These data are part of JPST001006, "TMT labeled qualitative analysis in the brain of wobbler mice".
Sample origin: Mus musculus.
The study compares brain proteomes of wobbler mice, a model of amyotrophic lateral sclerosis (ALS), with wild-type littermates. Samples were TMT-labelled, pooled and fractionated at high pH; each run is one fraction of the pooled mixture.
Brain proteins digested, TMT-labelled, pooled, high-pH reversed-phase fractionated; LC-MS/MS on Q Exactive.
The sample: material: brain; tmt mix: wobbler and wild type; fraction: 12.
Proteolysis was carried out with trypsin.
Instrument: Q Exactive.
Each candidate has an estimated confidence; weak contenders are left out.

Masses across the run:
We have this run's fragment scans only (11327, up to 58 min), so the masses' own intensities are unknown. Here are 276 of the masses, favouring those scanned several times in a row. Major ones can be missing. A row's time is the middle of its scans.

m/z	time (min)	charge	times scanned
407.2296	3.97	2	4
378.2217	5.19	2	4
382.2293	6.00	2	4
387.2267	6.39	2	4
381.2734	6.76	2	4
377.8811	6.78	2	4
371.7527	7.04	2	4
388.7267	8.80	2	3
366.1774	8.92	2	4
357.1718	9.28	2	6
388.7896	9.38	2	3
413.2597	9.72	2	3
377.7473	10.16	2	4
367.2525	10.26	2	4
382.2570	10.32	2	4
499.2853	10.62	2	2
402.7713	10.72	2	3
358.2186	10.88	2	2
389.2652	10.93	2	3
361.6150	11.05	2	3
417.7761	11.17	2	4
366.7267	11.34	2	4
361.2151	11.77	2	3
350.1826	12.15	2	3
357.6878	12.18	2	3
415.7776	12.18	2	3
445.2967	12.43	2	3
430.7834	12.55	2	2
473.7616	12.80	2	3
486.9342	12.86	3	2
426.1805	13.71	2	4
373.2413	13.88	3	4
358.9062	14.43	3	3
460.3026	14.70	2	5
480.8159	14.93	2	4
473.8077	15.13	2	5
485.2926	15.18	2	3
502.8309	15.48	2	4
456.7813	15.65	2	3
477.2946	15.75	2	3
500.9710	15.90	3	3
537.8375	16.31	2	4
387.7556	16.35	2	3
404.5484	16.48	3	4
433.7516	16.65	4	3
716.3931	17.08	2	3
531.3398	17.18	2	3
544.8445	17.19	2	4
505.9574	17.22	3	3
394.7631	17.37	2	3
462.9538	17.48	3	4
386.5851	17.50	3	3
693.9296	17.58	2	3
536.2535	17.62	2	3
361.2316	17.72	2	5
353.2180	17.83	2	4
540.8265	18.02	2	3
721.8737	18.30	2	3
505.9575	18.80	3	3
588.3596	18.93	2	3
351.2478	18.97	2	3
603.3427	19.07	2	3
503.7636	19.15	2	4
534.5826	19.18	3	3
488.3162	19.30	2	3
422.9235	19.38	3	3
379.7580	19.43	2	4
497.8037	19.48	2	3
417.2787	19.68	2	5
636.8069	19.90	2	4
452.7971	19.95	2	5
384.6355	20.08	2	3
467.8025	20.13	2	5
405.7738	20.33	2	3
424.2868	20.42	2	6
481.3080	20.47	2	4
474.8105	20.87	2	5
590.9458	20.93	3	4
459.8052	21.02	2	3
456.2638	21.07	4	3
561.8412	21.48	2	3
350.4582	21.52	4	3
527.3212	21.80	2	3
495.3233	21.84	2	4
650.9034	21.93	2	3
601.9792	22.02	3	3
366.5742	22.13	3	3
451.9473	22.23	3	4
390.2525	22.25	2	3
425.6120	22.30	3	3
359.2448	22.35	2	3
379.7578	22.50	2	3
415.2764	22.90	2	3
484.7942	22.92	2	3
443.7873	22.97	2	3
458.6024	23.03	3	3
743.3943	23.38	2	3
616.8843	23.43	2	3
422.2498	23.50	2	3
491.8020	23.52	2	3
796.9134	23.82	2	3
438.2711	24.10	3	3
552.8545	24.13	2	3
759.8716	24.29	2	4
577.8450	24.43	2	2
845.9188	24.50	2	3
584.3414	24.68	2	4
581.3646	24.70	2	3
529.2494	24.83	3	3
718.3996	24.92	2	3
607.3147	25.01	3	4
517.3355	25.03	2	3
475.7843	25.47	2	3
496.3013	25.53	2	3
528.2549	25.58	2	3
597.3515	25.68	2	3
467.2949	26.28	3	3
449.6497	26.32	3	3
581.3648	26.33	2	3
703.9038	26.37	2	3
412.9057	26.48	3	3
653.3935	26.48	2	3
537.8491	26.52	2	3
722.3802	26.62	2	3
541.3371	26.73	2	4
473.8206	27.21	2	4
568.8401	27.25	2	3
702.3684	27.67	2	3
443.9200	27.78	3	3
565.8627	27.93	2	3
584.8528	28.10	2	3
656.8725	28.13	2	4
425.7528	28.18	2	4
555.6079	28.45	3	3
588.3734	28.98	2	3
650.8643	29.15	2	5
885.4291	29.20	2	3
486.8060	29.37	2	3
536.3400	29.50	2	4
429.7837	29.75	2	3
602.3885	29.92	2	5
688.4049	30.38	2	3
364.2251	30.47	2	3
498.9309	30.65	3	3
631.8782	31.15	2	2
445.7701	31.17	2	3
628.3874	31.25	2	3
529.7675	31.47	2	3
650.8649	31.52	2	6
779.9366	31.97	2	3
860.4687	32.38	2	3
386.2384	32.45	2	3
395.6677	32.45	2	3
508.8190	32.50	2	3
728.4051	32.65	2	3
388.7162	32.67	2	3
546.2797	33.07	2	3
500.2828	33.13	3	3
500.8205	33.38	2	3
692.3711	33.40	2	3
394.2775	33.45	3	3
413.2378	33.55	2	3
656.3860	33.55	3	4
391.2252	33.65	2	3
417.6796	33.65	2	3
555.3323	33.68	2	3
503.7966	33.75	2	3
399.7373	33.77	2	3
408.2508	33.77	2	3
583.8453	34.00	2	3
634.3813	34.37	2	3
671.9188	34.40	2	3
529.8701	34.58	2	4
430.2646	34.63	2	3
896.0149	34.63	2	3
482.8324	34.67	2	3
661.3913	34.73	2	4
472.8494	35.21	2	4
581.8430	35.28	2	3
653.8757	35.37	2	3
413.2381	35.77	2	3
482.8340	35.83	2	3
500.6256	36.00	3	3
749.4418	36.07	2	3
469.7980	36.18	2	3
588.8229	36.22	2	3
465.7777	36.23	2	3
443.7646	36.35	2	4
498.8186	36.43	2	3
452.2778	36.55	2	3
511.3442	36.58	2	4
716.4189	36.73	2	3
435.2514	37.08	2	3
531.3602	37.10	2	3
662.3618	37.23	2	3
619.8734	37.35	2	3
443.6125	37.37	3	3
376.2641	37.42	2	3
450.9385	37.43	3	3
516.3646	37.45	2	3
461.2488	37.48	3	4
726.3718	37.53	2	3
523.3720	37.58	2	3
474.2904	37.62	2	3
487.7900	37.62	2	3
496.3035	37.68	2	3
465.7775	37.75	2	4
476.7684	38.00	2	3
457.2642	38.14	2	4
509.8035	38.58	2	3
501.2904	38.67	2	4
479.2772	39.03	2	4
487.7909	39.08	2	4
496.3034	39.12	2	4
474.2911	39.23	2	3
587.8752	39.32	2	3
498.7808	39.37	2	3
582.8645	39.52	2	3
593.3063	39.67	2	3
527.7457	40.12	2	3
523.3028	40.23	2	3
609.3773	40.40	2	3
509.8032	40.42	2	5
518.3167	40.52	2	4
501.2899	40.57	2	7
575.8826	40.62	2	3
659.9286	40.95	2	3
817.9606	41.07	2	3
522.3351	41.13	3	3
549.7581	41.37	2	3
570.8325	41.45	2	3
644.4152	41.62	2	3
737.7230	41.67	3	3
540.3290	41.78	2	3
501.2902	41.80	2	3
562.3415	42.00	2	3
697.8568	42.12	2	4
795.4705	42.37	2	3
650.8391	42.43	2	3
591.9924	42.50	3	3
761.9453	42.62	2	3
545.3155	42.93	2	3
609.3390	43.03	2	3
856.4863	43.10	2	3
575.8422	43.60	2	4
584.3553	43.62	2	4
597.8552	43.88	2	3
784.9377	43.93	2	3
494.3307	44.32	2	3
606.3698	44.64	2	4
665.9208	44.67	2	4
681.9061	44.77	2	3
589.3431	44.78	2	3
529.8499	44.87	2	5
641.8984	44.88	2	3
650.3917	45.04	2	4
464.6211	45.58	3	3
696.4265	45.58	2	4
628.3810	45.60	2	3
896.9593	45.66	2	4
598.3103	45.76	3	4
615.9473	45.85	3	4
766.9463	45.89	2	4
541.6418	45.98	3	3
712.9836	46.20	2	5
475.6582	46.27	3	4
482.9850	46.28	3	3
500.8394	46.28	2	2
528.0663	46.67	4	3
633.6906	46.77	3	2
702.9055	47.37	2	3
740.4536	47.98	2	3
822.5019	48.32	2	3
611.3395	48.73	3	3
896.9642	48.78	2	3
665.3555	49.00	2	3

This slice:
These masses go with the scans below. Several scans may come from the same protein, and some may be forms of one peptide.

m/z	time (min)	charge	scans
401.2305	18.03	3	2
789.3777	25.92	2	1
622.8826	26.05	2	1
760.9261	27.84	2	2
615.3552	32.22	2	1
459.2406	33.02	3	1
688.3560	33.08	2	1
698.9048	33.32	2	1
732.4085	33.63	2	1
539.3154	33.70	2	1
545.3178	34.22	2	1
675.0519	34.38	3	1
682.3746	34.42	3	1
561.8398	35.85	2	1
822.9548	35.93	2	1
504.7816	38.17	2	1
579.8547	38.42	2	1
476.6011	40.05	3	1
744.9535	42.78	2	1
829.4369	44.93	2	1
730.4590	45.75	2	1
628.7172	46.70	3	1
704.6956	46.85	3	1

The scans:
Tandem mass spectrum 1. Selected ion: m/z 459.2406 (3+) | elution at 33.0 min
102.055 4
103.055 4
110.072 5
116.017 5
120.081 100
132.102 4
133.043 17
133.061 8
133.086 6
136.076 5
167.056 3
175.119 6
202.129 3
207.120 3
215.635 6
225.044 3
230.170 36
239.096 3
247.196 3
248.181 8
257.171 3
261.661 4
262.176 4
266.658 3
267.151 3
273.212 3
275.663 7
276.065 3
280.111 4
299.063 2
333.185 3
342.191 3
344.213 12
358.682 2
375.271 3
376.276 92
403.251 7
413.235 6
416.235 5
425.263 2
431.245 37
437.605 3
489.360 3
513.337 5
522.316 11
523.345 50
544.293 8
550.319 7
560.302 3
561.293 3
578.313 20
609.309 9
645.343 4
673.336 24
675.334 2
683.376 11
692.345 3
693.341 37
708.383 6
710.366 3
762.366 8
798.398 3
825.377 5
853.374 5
Potential peptides:
  [TMT6plex]-NSFDC[Carbamidomethyl]FK[TMT6plex] (99%)
Protein: Electrogenic aspartate/glutamate antiporter SLC25A12, mitochondrial (Slc25a12, Q8BH59) (or a close relative)
Ion assignments:
120.081 imm. F
376.276 y1
523.345 y2
693.341 b4
431.245 b2
230.170 whole tag
578.313 b3
133.043 imm. C(cam)
344.213 b1
683.376 y3
403.251 a2
550.319 a3
413.235 b2-H2O
853.374 b5
825.377 a5
262.176 y2^2
276.065 DC[Carbamidomethyl] internal
798.398 y4
342.191 y3^2
560.302 b3-H2O
561.293 b3-NH3
675.334 b4-H2O

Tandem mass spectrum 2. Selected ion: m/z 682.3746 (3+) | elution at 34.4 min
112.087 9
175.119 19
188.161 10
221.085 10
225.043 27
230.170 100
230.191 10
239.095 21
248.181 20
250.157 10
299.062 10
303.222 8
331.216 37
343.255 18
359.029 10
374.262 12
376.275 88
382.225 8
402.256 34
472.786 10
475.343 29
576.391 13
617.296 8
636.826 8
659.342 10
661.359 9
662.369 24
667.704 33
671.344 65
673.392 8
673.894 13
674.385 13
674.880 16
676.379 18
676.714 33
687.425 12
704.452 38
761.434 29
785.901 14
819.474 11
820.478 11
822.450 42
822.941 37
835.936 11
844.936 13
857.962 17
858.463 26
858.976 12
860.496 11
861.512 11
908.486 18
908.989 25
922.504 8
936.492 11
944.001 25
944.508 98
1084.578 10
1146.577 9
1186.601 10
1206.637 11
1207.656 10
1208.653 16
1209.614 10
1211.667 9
Potential peptides:
  [TMT6plex]-TAPYVVTGSVDQTVK[TMT6plex], carrying a sodium ion in place of a proton (+21.982 Da) at an undetermined site (90%)
Protein: Platelet-activating factor acetylhydrolase IB subunit beta (Pafah1b1, P63005)
Ion assignments:
230.170 whole tag
376.275 y1
822.450 y13^2
704.452 y4
331.216 b1
402.256 b2
676.714 precursor-NH3^3
475.343 y2
761.434 b5
858.463 y14^2 iso1
662.369 b4
676.379 precursor-H2O^3
857.962 y14^2
576.391 y3
374.262 a2
687.425 y4-NH3
860.496 b6
1084.578 y8
922.504 y6-H2O
303.222 a1

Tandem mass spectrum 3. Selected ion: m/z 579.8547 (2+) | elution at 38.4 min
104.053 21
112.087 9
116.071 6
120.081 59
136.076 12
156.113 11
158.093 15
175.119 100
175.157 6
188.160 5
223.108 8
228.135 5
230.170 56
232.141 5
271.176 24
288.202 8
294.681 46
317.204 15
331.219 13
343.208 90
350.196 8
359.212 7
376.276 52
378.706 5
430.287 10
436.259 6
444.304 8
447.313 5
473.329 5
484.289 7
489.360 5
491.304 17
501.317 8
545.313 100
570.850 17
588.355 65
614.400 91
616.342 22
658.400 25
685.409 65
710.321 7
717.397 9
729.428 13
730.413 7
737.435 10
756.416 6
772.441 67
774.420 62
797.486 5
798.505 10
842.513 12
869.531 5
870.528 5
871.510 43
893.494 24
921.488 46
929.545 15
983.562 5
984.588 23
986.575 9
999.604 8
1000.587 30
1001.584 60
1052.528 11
Potential peptides:
  [TMT6plex]-SLDINVLR (99%)
Protein: Stromal membrane-associated protein 2 (Smap2, Q7TN29)
Ion assignments:
545.313 b3
175.119 y1
614.400 y5
772.441 b5
230.170 whole tag
871.510 b6
658.400 b4
271.176 y2-NH3
984.588 b7
570.850 precursor-H2O^2
317.204 b1
158.093 y1-NH3
729.428 y6
842.513 y7
430.287 b2
112.087 imm. R-NH3
288.202 y2
501.317 y4
484.289 y4-NH3
Probable co-eluting peptide: [TMT6plex]-TLGDTGFMPPDK[TMT6plex] (3+), giving y1 376.276, b2 444.304, y2 491.304, y3 588.355, y4 685.409, b5 717.397, b6 774.420, b7 921.488, b8 1052.528

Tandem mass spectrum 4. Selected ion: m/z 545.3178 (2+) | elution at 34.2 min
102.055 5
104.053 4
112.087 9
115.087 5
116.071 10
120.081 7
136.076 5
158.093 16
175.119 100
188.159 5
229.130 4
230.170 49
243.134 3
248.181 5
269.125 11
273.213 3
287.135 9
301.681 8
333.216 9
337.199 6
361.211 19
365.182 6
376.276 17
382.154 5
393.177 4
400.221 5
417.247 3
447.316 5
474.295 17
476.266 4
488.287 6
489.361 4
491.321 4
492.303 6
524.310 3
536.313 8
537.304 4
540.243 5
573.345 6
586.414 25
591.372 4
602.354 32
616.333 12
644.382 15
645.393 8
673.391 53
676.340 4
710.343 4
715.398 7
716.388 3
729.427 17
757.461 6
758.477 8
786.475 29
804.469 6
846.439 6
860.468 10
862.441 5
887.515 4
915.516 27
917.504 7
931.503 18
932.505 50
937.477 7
Potential peptides:
  [TMT6plex]-MLQALER (99%)
Protein: Protein SCAI (Scai, Q8C8N2)
Ion assignments:
175.119 y1
673.391 b4
230.170 whole tag
602.354 b3
786.475 b5
915.516 b6
361.211 b1
729.427 y6
474.295 b2
158.093 y1-NH3
287.135 y2-NH3
112.087 imm. R-NH3
333.216 a1
645.393 a4
758.477 a5
536.313 precursor-H2O^2
488.287 y4
400.221 y3-NH3
102.055 imm. E
104.053 imm. M
417.247 y3
243.134 LE internal

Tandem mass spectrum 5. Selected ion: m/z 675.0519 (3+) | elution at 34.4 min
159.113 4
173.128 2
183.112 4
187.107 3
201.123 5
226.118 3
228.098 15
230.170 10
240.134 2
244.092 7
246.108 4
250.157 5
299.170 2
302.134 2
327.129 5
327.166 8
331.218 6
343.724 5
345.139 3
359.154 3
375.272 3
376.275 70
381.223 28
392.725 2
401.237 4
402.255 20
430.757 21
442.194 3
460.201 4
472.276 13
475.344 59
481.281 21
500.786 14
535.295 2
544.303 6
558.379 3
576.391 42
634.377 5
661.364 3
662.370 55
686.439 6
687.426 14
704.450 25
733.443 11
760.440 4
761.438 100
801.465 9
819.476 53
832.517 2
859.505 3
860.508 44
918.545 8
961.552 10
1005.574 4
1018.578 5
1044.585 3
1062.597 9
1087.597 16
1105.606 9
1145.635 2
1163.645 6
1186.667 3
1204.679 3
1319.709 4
Compared with scan 2, the neutral mass is about 21.97 Da lighter. Shared peaks include that scan's b2, b4, b5, b6, y1, y2, y3 and y4. Moved by the same mass: scan 2's y8 to 1062.597.
Potential peptides:
  [TMT6plex]-TAPYVVTGSVDQTVK[TMT6plex] (99%)
Protein: Platelet-activating factor acetylhydrolase IB subunit beta (Pafah1b1, P63005)
Ion assignments:
761.438 b5
376.275 y1
475.344 y2
662.370 b4
819.476 y5
860.508 b6
576.391 y3
704.450 y4
402.255 b2
1087.597 b9-H2O
228.098 TGS-H2O internal
687.426 y4-NH3
733.443 a5
230.170 whole tag
961.552 b7
1105.606 b9
801.465 y5-H2O
1062.597 y8
918.545 y6
244.092 DQ internal
686.439 y4-H2O
1163.645 y9
331.218 b1
201.123 VT internal
634.377 a4
327.129 DQT-H2O internal
343.724 y4-H2O^2
1018.578 b8
1005.574 y7
246.108 TGS internal
1319.709 b11
183.112 VT-H2O internal
159.113 SV-CO internal
401.237 y5-H2O^2
1044.585 y8-H2O
345.139 DQT internal
359.154 GSVD internal
1186.667 b10-H2O
558.379 y3-H2O
187.107 SV internal
1204.679 b10
302.134 SVD internal
173.128 VT-CO internal
832.517 a6
1145.635 y9-H2O

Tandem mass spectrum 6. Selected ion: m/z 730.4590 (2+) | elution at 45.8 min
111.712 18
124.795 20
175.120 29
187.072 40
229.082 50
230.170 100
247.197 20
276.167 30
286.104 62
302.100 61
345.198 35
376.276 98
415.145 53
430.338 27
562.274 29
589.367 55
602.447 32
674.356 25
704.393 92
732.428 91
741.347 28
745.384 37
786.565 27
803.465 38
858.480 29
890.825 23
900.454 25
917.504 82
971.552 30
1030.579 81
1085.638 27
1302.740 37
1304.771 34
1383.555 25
Potential peptides:
  [TMT6plex]-DSELAILIK[TMT6plex] (99%)
Protein: Phospholipase D2 (Pld2, P97813)
Ion assignments:
230.170 whole tag
376.276 y1
745.384 b5
345.198 b1
602.447 y3
971.552 b7
858.480 b6
786.565 y5
674.356 b4

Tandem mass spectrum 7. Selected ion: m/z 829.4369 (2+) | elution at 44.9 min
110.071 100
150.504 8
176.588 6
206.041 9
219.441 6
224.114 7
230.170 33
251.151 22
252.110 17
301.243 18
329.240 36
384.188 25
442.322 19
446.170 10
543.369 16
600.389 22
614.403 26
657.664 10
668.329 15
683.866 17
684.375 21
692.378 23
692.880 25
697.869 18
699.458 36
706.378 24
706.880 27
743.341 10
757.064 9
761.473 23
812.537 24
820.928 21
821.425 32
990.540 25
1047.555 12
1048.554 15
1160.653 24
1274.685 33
Potential peptides:
  [TMT6plex]-VITAFNDGLNHLD (99%)
Protein: Beta-globin (Hbb-bs, A8DUK4)
Ion assignments:
110.071 imm. H
329.240 b1
1274.685 b10
230.170 whole tag
821.425 precursor-NH3^2 iso1
706.880 b11^2 iso1
614.403 b4
384.188 y3
990.540 b7
706.378 b11^2
1160.653 b9
761.473 b5
251.151 HL internal
820.928 precursor-NH3^2
442.322 b2
301.243 a1
697.869 b11-NH3^2
252.110 NH internal
543.369 b3
668.329 y6
1048.554 b8 iso1
1047.555 b8
224.114 NH-CO internal

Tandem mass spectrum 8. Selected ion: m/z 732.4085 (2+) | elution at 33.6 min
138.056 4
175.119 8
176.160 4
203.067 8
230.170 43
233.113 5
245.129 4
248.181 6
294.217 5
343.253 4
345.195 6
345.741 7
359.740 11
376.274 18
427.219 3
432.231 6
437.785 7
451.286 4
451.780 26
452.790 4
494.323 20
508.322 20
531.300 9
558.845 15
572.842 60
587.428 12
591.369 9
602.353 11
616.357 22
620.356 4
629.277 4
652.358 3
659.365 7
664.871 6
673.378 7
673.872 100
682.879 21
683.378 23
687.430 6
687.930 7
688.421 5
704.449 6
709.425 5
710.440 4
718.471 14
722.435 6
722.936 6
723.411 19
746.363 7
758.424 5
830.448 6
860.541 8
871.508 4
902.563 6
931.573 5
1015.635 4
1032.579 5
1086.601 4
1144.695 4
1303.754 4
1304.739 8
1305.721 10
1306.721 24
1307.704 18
Potential peptides:
  [TMT6plex]-K[TMT6plex]MPSIESDV (98%)
Protein: Glutamate receptor ionotropic, NMDA 2A (Grin2a, P35436)
Ion assignments:
673.872 b8^2
572.842 b6^2
230.170 whole tag
451.780 b4^2
616.357 b7^2
508.322 b5^2
723.411 precursor-H2O^2
718.471 b2
587.428 b1
203.067 SD internal
746.363 y7
664.871 b8-H2O^2
233.113 y2
1015.635 b5
629.277 PSIESD internal
427.219 PSIE internal

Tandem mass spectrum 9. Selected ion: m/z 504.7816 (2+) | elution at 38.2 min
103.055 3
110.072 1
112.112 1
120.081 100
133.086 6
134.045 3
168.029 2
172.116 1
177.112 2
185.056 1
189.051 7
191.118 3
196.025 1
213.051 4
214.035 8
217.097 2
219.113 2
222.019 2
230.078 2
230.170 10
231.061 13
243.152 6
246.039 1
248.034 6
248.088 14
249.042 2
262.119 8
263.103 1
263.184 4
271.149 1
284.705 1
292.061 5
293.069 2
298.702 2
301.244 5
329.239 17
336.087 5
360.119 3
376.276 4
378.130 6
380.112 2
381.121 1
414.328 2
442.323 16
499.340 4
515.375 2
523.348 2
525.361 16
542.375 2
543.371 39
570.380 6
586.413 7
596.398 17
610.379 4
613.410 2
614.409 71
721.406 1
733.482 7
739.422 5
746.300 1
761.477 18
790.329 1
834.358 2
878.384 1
Compared with scan 7, this peptide measures about 649.31 Da lighter. Recurring here: scan 7's b1, b2, b3, b4 and b5.
Potential peptides:
  [TMT6plex]-VITAFND (99%)
Protein: Beta-globin (Hbb-bs, A8DUK4)
Ion assignments:
120.081 imm. F
614.409 b4
543.371 b3
761.477 b5
329.239 b1
596.398 b4-H2O
525.361 b3-H2O
442.323 b2
248.088 y2
231.061 y2-NH3
230.170 whole tag
262.119 FN internal
586.413 a4
733.482 a5
378.130 y3-NH3
301.244 a1
134.045 y1
191.118 AF-CO internal
414.328 a2
230.078 y2-H2O
219.113 AF internal
515.375 a3

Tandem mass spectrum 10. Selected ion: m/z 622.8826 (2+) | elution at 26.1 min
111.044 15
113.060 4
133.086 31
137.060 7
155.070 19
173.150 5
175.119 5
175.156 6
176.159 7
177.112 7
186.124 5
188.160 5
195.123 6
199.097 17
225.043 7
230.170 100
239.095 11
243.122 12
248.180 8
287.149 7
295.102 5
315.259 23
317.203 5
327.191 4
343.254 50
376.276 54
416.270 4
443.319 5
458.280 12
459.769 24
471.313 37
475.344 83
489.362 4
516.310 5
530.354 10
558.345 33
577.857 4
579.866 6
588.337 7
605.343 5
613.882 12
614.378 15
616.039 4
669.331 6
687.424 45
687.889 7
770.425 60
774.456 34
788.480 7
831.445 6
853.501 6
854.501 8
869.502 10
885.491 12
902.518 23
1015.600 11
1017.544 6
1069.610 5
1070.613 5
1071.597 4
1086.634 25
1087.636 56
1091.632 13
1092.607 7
Potential peptides:
  [TMT6plex]-LQSPDVK[TMT6plex] (98%)
Protein: Metabotropic glutamate receptor 5 (Grm5, Q3UVX5)
Ion assignments:
230.170 whole tag
475.344 y2
770.425 b5
376.276 y1
343.254 b1
687.424 y4
471.313 b2
774.456 y5
558.345 b3
902.518 y6
315.259 a1
614.378 precursor-H2O^2 iso1
613.882 precursor-H2O^2
885.491 y6-NH3
530.354 a3
869.502 b6
443.319 a2

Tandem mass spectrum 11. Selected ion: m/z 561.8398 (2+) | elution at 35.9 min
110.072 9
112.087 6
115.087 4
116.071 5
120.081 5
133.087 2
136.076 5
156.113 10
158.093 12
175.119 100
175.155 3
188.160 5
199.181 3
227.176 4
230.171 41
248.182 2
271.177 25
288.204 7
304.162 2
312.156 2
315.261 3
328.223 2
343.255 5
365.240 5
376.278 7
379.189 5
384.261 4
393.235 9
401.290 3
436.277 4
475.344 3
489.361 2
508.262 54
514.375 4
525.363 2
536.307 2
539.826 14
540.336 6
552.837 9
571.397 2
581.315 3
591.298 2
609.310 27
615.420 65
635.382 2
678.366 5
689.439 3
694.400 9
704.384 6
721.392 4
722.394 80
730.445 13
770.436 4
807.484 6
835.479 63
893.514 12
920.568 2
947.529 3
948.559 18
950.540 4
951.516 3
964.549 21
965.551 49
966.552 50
Potential peptides:
  [TMT6plex]-YDTLIIR (99%)
Protein: Metabotropic glutamate receptor 5 (Grm5, Q3UVX5)
Ion assignments:
175.119 y1
722.394 b4
615.420 y5
835.479 b5
508.262 b2
230.171 whole tag
609.310 b3
271.177 y2-NH3
948.559 b6
730.445 y6
158.093 y1-NH3
393.235 b1
694.400 a4
552.837 precursor-H2O^2
288.204 y2
112.087 imm. R-NH3
704.384 b4-H2O
807.484 a5
365.240 a1
136.076 imm. Y
514.375 y4
384.261 y3-NH3
227.176 LI internal
199.181 LI-CO internal
401.290 y3
581.315 a3
591.298 b3-H2O
920.568 a6
328.223 TLI internal

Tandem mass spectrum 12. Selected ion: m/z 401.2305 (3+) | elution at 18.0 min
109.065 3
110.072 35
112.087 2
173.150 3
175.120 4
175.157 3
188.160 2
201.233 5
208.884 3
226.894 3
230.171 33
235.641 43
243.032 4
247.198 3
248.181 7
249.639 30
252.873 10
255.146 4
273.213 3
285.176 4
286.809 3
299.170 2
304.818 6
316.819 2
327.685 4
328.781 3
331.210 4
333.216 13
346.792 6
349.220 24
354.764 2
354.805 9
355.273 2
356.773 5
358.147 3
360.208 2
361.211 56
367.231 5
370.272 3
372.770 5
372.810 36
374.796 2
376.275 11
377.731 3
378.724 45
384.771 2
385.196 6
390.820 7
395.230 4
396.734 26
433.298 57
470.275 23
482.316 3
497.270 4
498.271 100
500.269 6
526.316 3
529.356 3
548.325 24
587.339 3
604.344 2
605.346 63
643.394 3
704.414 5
Potential peptides:
  [TMT6plex]-MHVGDGK[TMT6plex] (99%)
Protein: Metabotropic glutamate receptor 5 (Grm5, Q3UVX5) (or a close relative)
Ion assignments:
498.271 b2
605.346 y4
433.298 y2
361.211 b1
110.072 imm. H
230.171 whole tag
249.639 b2^2
548.325 y3
470.275 a2
333.216 a1
376.275 y1
385.196 b5^2
704.414 y5
327.685 b4^2
395.230 precursor-H2O^3
587.339 y4-H2O
299.170 b3^2

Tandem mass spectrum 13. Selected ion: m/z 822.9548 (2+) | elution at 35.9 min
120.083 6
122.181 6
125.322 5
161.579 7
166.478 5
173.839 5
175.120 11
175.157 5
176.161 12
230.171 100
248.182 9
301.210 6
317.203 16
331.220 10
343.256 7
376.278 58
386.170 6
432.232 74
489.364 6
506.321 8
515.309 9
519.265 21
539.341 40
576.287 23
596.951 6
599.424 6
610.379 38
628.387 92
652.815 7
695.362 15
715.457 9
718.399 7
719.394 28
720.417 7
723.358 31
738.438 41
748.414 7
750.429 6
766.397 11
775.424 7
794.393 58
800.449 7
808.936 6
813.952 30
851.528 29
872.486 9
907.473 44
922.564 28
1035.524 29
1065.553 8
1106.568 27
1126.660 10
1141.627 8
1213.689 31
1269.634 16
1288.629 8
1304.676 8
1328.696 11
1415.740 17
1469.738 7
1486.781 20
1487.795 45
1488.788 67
Potential peptides:
  [TMT6plex]-SDSGFAIQAYK[TMT6plex] (99%)
Protein: Putative monooxygenase p33MONOX (P33monox, Q9DBN4)
Ion assignments:
230.171 whole tag
432.232 b2
376.278 y1
794.393 b6
907.473 b7
738.438 y4
539.341 y2
610.379 y3
1213.689 y9
723.358 b5
813.952 precursor-H2O^2
851.528 y5
1035.524 b8
922.564 y6
1106.568 b9
576.287 b4
519.265 b3
317.203 b1
1269.634 b10
695.362 a5
1328.696 y10
766.397 a6
1126.660 y8
120.083 imm. F

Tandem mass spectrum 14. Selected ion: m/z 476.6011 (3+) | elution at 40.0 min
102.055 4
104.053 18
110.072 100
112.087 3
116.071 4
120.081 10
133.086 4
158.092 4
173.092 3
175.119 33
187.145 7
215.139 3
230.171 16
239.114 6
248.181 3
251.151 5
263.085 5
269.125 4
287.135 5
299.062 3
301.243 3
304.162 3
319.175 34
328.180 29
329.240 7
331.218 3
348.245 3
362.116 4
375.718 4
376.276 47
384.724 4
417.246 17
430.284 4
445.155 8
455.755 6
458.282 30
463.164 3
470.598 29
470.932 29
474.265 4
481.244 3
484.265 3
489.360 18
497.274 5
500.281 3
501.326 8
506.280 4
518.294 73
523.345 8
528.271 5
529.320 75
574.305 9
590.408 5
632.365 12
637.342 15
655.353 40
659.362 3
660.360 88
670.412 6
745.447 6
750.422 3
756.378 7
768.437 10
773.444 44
Potential peptides:
  [TMT6plex]-VEAMLHTLER (99%)
Protein: Metabotropic glutamate receptor 5 (Grm5, Q3UVX5)
Ion assignments:
110.072 imm. H
660.360 b4
529.320 b3
518.294 y4
773.444 b5
655.353 y5
319.175 y5-H2O^2
175.119 y1
458.282 b2
470.932 precursor-H2O^3 iso1
328.180 y5^2
470.598 precursor-H2O^3
104.053 imm. M
417.246 y3
230.171 whole tag
637.342 y5-H2O
632.365 a4
768.437 y6
501.326 a3
187.145 TL-CO internal
329.240 b1
745.447 a5
455.755 b6^2
239.114 HT internal
497.274 b7-H2O^2
251.151 LH internal
287.135 y2-NH3
506.280 b7^2
375.718 y6-H2O^2
102.055 imm. E
384.724 y6^2
430.284 a2
158.092 y1-NH3
301.243 a1
500.281 y4-H2O
304.162 y2
481.244 HTLE internal
215.139 TL internal
750.422 y6-H2O
112.087 imm. R-NH3

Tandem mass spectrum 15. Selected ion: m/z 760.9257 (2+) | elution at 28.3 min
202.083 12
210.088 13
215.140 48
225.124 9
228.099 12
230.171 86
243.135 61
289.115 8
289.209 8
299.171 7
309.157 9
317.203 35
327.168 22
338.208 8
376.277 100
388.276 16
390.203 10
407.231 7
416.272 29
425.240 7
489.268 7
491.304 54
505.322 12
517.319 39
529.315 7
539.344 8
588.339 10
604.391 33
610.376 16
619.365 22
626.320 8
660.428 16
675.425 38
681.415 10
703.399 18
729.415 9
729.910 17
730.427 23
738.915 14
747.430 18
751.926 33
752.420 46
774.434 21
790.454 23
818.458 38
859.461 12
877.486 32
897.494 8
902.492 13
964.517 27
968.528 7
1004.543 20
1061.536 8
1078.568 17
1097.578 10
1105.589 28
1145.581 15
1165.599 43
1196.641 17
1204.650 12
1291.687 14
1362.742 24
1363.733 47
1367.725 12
Potential peptides:
  [TMT6plex]-SVTWAQNEK[TMT6plex] (99%)
Protein: Metabotropic glutamate receptor 5 (Grm5, Q3UVX5)
Ion assignments:
376.277 y1
230.171 whole tag
752.420 precursor-NH3^2
517.319 b3
818.458 y5
317.203 b1
751.926 precursor-H2O^2
416.272 b2
1105.589 y7
619.365 y3
774.434 b5
1004.543 y6
747.430 y4
703.399 b4
388.276 a2
1145.581 b8
902.492 b6
505.322 y2
1204.650 y8
729.415 y4-H2O
289.209 a1

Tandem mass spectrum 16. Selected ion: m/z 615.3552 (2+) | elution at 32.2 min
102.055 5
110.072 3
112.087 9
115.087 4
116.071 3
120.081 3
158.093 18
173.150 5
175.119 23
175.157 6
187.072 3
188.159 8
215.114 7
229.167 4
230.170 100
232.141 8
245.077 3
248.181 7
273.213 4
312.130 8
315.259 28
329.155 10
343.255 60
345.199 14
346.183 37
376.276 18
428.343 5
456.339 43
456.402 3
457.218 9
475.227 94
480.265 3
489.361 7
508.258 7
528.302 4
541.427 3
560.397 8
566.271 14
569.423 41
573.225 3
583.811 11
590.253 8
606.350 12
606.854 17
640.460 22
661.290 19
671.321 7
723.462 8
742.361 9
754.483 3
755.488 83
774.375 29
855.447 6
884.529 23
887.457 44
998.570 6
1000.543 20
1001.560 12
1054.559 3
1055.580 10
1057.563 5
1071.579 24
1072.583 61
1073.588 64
Potential peptides:
  [TMT6plex]-LLLADENGR (99%)
Protein: Electrogenic aspartate/glutamate antiporter SLC25A12, mitochondrial (Slc25a12, Q8BH59)
Ion assignments:
230.170 whole tag
475.227 y4
755.488 b5
343.255 b1
887.457 y8
456.339 b2
569.423 b3
346.183 y3
774.375 y7
315.259 a1
884.529 b6
175.119 y1
640.460 b4
661.290 y6
158.093 y1-NH3
606.854 precursor-H2O^2 iso1
606.350 precursor-H2O^2
329.155 y3-NH3
112.087 imm. R-NH3
457.218 y4-H2O
590.253 y5
232.141 y2
215.114 y2-NH3
998.570 b7
102.055 imm. E
428.343 a2
245.077 DE internal
187.072 AD internal
573.225 y5-NH3
541.427 a3

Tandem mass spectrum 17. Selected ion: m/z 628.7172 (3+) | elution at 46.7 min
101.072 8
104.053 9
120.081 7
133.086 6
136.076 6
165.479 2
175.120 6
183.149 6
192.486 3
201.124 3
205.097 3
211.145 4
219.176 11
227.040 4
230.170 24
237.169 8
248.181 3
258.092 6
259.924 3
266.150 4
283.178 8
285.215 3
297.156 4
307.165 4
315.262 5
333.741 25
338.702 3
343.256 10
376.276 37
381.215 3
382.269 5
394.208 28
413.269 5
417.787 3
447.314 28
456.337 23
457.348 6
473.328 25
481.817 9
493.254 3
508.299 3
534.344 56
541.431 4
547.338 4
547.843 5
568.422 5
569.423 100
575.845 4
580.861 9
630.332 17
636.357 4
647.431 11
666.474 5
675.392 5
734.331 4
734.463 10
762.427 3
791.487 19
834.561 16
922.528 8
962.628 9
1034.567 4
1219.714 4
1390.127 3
Potential peptides:
  [TMT6plex]-LLLPPAQMGSLSAK[TMT6plex] (99%)
Protein: Neural cell adhesion molecule L1-like protein (Chl1, P70232)
Ion assignments:
569.423 b3
534.344 y3
376.276 y1
447.314 y2
394.208 PPAQ internal
230.170 whole tag
456.337 b2
791.487 y6
834.561 b6
647.431 y4
343.256 b1
734.463 y5
962.628 b7
104.053 imm. M
101.072 imm. Q
922.528 y7
183.149 LP-CO internal
666.474 b4
315.262 a1
1219.714 b10-H2O
211.145 LP internal
266.150 PPA internal
297.156 PAQ internal
541.431 a3
201.124 SL internal

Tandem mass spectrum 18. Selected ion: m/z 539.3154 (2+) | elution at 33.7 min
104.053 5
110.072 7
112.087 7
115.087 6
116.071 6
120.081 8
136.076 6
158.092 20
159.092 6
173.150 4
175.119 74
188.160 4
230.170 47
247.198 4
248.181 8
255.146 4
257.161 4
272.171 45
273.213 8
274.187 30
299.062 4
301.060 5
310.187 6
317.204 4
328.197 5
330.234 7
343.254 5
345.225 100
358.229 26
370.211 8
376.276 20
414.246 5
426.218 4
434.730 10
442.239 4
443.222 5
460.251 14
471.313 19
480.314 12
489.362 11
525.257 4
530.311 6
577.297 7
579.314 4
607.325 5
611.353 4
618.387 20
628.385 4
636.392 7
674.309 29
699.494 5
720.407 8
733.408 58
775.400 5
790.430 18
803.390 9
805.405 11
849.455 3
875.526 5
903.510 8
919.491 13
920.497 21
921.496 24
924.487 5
Potential peptides:
  [TMT6plex]-QLFN[Deamidated]GLR (99%)
Protein: Protein SCAI (Scai, Q8C8N2)
Ion assignments:
345.225 y3
175.119 y1
733.408 b4
230.170 whole tag
358.229 b1
618.387 b3
158.092 y1-NH3
471.313 b2
790.430 b5
460.251 y4
720.407 y6
903.510 b6
120.081 imm. F
330.234 a1
112.087 imm. R-NH3
530.311 precursor-H2O^2
443.222 y4-NH3
328.197 y3-NH3
607.325 y5
442.239 y4-H2O

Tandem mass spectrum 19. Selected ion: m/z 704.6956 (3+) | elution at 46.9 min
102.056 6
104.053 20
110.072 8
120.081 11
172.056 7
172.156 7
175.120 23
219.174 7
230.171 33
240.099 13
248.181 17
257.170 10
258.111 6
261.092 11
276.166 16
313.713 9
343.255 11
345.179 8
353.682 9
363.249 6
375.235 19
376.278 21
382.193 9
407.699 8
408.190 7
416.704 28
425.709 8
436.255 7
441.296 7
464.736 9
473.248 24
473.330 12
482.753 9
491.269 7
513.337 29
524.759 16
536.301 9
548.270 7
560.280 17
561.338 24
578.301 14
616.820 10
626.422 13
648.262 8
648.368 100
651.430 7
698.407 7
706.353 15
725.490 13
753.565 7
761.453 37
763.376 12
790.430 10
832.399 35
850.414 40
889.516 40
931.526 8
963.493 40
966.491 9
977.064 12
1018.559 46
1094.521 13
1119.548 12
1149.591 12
Potential peptides:
  [TMT6plex]-SSSSQGSLMEQISSVVTR (99%)
Protein: Metabotropic glutamate receptor 5 (Grm5, Q3UVX5)
Ion assignments:
648.368 y6
1018.559 y9
850.414 b7
963.493 b8
889.516 y8
761.453 y7
832.399 b7-H2O
230.171 whole tag
473.248 b3-H2O
561.338 y5
175.120 y1
104.053 imm. M
375.235 y3
560.280 b4-H2O
276.166 y2
706.353 b5
578.301 b4
1094.521 b9
240.099 EQ-H2O internal
763.376 b6
1149.591 y10
261.092 ME internal
491.269 b3
436.255 y8-H2O^2
258.111 EQ internal
102.056 imm. E

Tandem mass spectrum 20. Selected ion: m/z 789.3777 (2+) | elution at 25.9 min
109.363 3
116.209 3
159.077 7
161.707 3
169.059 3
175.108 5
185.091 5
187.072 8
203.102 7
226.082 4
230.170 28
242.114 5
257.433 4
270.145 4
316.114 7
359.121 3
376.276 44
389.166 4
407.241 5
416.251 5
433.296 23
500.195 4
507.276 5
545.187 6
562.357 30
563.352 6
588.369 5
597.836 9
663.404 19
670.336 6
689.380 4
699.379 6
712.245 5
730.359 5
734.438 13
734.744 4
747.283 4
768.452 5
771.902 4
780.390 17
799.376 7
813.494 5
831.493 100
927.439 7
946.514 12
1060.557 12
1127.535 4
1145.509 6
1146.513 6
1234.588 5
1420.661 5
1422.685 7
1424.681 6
Potential peptides:
  TTGEENDPATWK[TMT6plex] (99%)
Protein: Isoform 6 of Dynamin-1-like protein (Dnm1l, Q8K1M6-6)
Ion assignments:
831.493 y5
376.276 y1
562.357 y2
230.170 whole tag
663.404 y3
780.390 precursor-H2O^2
734.438 y4
946.514 y6
1060.557 y7
187.072 GE internal
159.077 TG internal
316.114 GEE internal
203.102 b2
730.359 y11-NH3^2
175.108 a2
242.114 b3-H2O
185.091 b2-H2O
813.494 y5-H2O
747.283 b7
500.195 b5-H2O
389.166 b4
270.145 PAT internal
359.121 END internal
169.059 GE-H2O internal

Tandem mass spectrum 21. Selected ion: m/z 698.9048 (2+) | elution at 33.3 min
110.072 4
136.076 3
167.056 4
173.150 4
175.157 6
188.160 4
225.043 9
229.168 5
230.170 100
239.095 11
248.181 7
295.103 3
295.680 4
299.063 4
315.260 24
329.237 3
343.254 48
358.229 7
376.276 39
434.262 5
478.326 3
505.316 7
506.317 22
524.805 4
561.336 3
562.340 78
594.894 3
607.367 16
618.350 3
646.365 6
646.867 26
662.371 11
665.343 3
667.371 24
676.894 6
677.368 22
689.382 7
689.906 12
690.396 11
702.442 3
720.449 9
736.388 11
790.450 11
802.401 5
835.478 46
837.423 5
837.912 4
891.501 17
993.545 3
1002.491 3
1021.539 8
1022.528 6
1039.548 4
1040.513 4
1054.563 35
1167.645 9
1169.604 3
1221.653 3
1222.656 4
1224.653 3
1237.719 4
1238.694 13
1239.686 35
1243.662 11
Potential peptides:
  [TMT6plex]-IYTIDGEK[TMT6plex] (99%)
Protein: Glutamate receptor ionotropic, NMDA 2A (Grin2a, P35436)
Ion assignments:
230.170 whole tag
562.340 y3
343.254 b1
835.478 b5
376.276 y1
1054.563 y7
315.260 a1
677.368 y4
506.317 b2
891.501 y6
607.367 b3
689.906 precursor-H2O^2
790.450 y5
690.396 precursor-NH3^2
720.449 b4
1021.539 b7
505.316 y2
478.326 a2
993.545 a7
136.076 imm. Y
702.442 b4-H2O

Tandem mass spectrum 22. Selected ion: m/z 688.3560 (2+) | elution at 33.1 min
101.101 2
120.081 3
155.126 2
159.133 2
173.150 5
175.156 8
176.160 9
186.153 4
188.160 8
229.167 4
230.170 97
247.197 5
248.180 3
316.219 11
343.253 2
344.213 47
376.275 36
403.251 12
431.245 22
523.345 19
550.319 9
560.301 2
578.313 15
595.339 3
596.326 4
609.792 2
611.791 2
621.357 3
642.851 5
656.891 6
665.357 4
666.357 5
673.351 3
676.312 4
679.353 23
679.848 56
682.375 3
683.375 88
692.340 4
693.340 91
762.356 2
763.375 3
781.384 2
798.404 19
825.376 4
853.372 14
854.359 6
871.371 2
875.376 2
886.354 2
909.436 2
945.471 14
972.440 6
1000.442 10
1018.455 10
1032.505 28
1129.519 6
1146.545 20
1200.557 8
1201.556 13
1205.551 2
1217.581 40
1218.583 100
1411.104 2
The same neutral mass as scan 1, at another charge and at about the same time. Recurring here: that scan's b2, b3, b4, b5, y1, y2, y3 and y4.
Potential peptides:
  [TMT6plex]-NSFDC[Carbamidomethyl]FK[TMT6plex] (99%)
Protein: Electrogenic aspartate/glutamate antiporter SLC25A12, mitochondrial (Slc25a12, Q8BH59) (or a close relative)
Ion assignments:
230.170 whole tag
693.340 b4
683.375 y3
679.848 precursor-NH3^2
344.213 b1
376.275 y1
1032.505 y6
679.353 precursor-H2O^2
431.245 b2
798.404 y4
523.345 y2
578.313 b3
945.471 y5
853.372 b5
403.251 a2
316.219 a1
1000.442 b6
550.319 a3
972.440 a6
825.376 a5
676.312 b4-NH3
120.081 imm. F
560.301 b3-H2O

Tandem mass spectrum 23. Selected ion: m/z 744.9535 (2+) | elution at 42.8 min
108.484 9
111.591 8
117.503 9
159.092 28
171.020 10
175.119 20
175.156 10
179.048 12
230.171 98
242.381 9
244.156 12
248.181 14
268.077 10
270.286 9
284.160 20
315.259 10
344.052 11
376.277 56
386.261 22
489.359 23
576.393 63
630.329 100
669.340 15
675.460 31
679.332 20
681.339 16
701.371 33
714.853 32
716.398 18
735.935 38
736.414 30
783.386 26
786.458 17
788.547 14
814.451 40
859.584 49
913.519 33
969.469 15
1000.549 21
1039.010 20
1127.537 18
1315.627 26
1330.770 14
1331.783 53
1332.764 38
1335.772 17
Potential peptides:
  [TMT6plex]-GVEDALVSLK[TMT6plex] (99%)
Protein: Glutamate receptor ionotropic, NMDA 2A (Grin2a, P35436)
Ion assignments:
630.329 b4
230.171 whole tag
576.393 y3
376.277 y1
859.584 y6
814.451 b6
913.519 b7
701.371 b5
675.460 y4
489.359 y2
386.261 b2
1000.549 b8
786.458 a6
788.547 y5

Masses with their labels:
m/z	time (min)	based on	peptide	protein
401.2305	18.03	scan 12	[TMT6plex]-MHVGDGK[TMT6plex]	Grm5 (or a close relative)
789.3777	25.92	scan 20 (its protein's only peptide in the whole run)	TTGEENDPATWK[TMT6plex]	Dnm1l (rests on one peptide)
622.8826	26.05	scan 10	[TMT6plex]-LQSPDVK[TMT6plex]	Grm5
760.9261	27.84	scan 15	[TMT6plex]-SVTWAQNEK[TMT6plex]	Grm5
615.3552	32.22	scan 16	[TMT6plex]-LLLADENGR	Slc25a12
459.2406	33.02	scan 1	[TMT6plex]-NSFDC[Carbamidomethyl]FK[TMT6plex]	Slc25a12 (or a close relative)
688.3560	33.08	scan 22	[TMT6plex]-NSFDC[Carbamidomethyl]FK[TMT6plex]	Slc25a12 (or a close relative)
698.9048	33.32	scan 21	[TMT6plex]-IYTIDGEK[TMT6plex]	Grin2a
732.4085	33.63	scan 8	[TMT6plex]-K[TMT6plex]MPSIESDV	Grin2a
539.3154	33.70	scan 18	[TMT6plex]-QLFN[Deamidated]GLR	Scai
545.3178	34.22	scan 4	[TMT6plex]-MLQALER	Scai
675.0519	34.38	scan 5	[TMT6plex]-TAPYVVTGSVDQTVK[TMT6plex]	Pafah1b1
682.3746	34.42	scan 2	[TMT6plex]-TAPYVVTGSVDQTVK[TMT6plex] and a sodium ion in place of a proton (+21.982 Da), position not fixed by the fragments	Pafah1b1
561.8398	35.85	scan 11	[TMT6plex]-YDTLIIR	Grm5
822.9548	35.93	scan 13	[TMT6plex]-SDSGFAIQAYK[TMT6plex]	P33monox
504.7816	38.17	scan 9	[TMT6plex]-VITAFND	Hbb-bs
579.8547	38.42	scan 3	[TMT6plex]-SLDINVLR	Smap2
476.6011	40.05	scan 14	[TMT6plex]-VEAMLHTLER	Grm5
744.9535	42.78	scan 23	[TMT6plex]-GVEDALVSLK[TMT6plex]	Grin2a
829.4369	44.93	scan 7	[TMT6plex]-VITAFNDGLNHLD	Hbb-bs
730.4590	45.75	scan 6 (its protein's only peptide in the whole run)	[TMT6plex]-DSELAILIK[TMT6plex]	Pld2 (rests on one peptide)
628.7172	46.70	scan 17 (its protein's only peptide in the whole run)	[TMT6plex]-LLLPPAQMGSLSAK[TMT6plex]	Chl1 (rests on one peptide)
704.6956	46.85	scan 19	[TMT6plex]-SSSSQGSLMEQISSVVTR	Grm5

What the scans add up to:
- Scans 1, 16 and 22: 2 peptides of Electrogenic aspartate/glutamate antiporter SLC25A12, mitochondrial (Slc25a12, Q8BH59). These scans cover residues 371-377 and 507-515 of its 677 residues. 1 of the peptides could also come from a close relative.
- Scans 4 and 18: 2 peptides of Protein SCAI (Scai, Q8C8N2). These scans cover residues 71-77 and 300-306 of its 606 residues.
- Scans 7 and 9: 2 peptides of Beta-globin (Hbb-bs, A8DUK4). These scans cover residues 68-80 of its 147 residues.
- Scans 8, 21 and 23: 3 peptides of Glutamate receptor ionotropic, NMDA 2A (Grin2a, P35436). These scans cover residues 712-721, 1117-1124 and 1456-1464 of its 1464 residues.
- Scans 10, 11, 12, 14, 15 and 19: 6 peptides of Metabotropic glutamate receptor 5 (Grm5, Q3UVX5). These scans cover residues 69-78, 328-334, 844-850, 913-921, 1046-1063 and 1188-1194 of its 1203 residues. 1 of the peptides could also come from a close relative.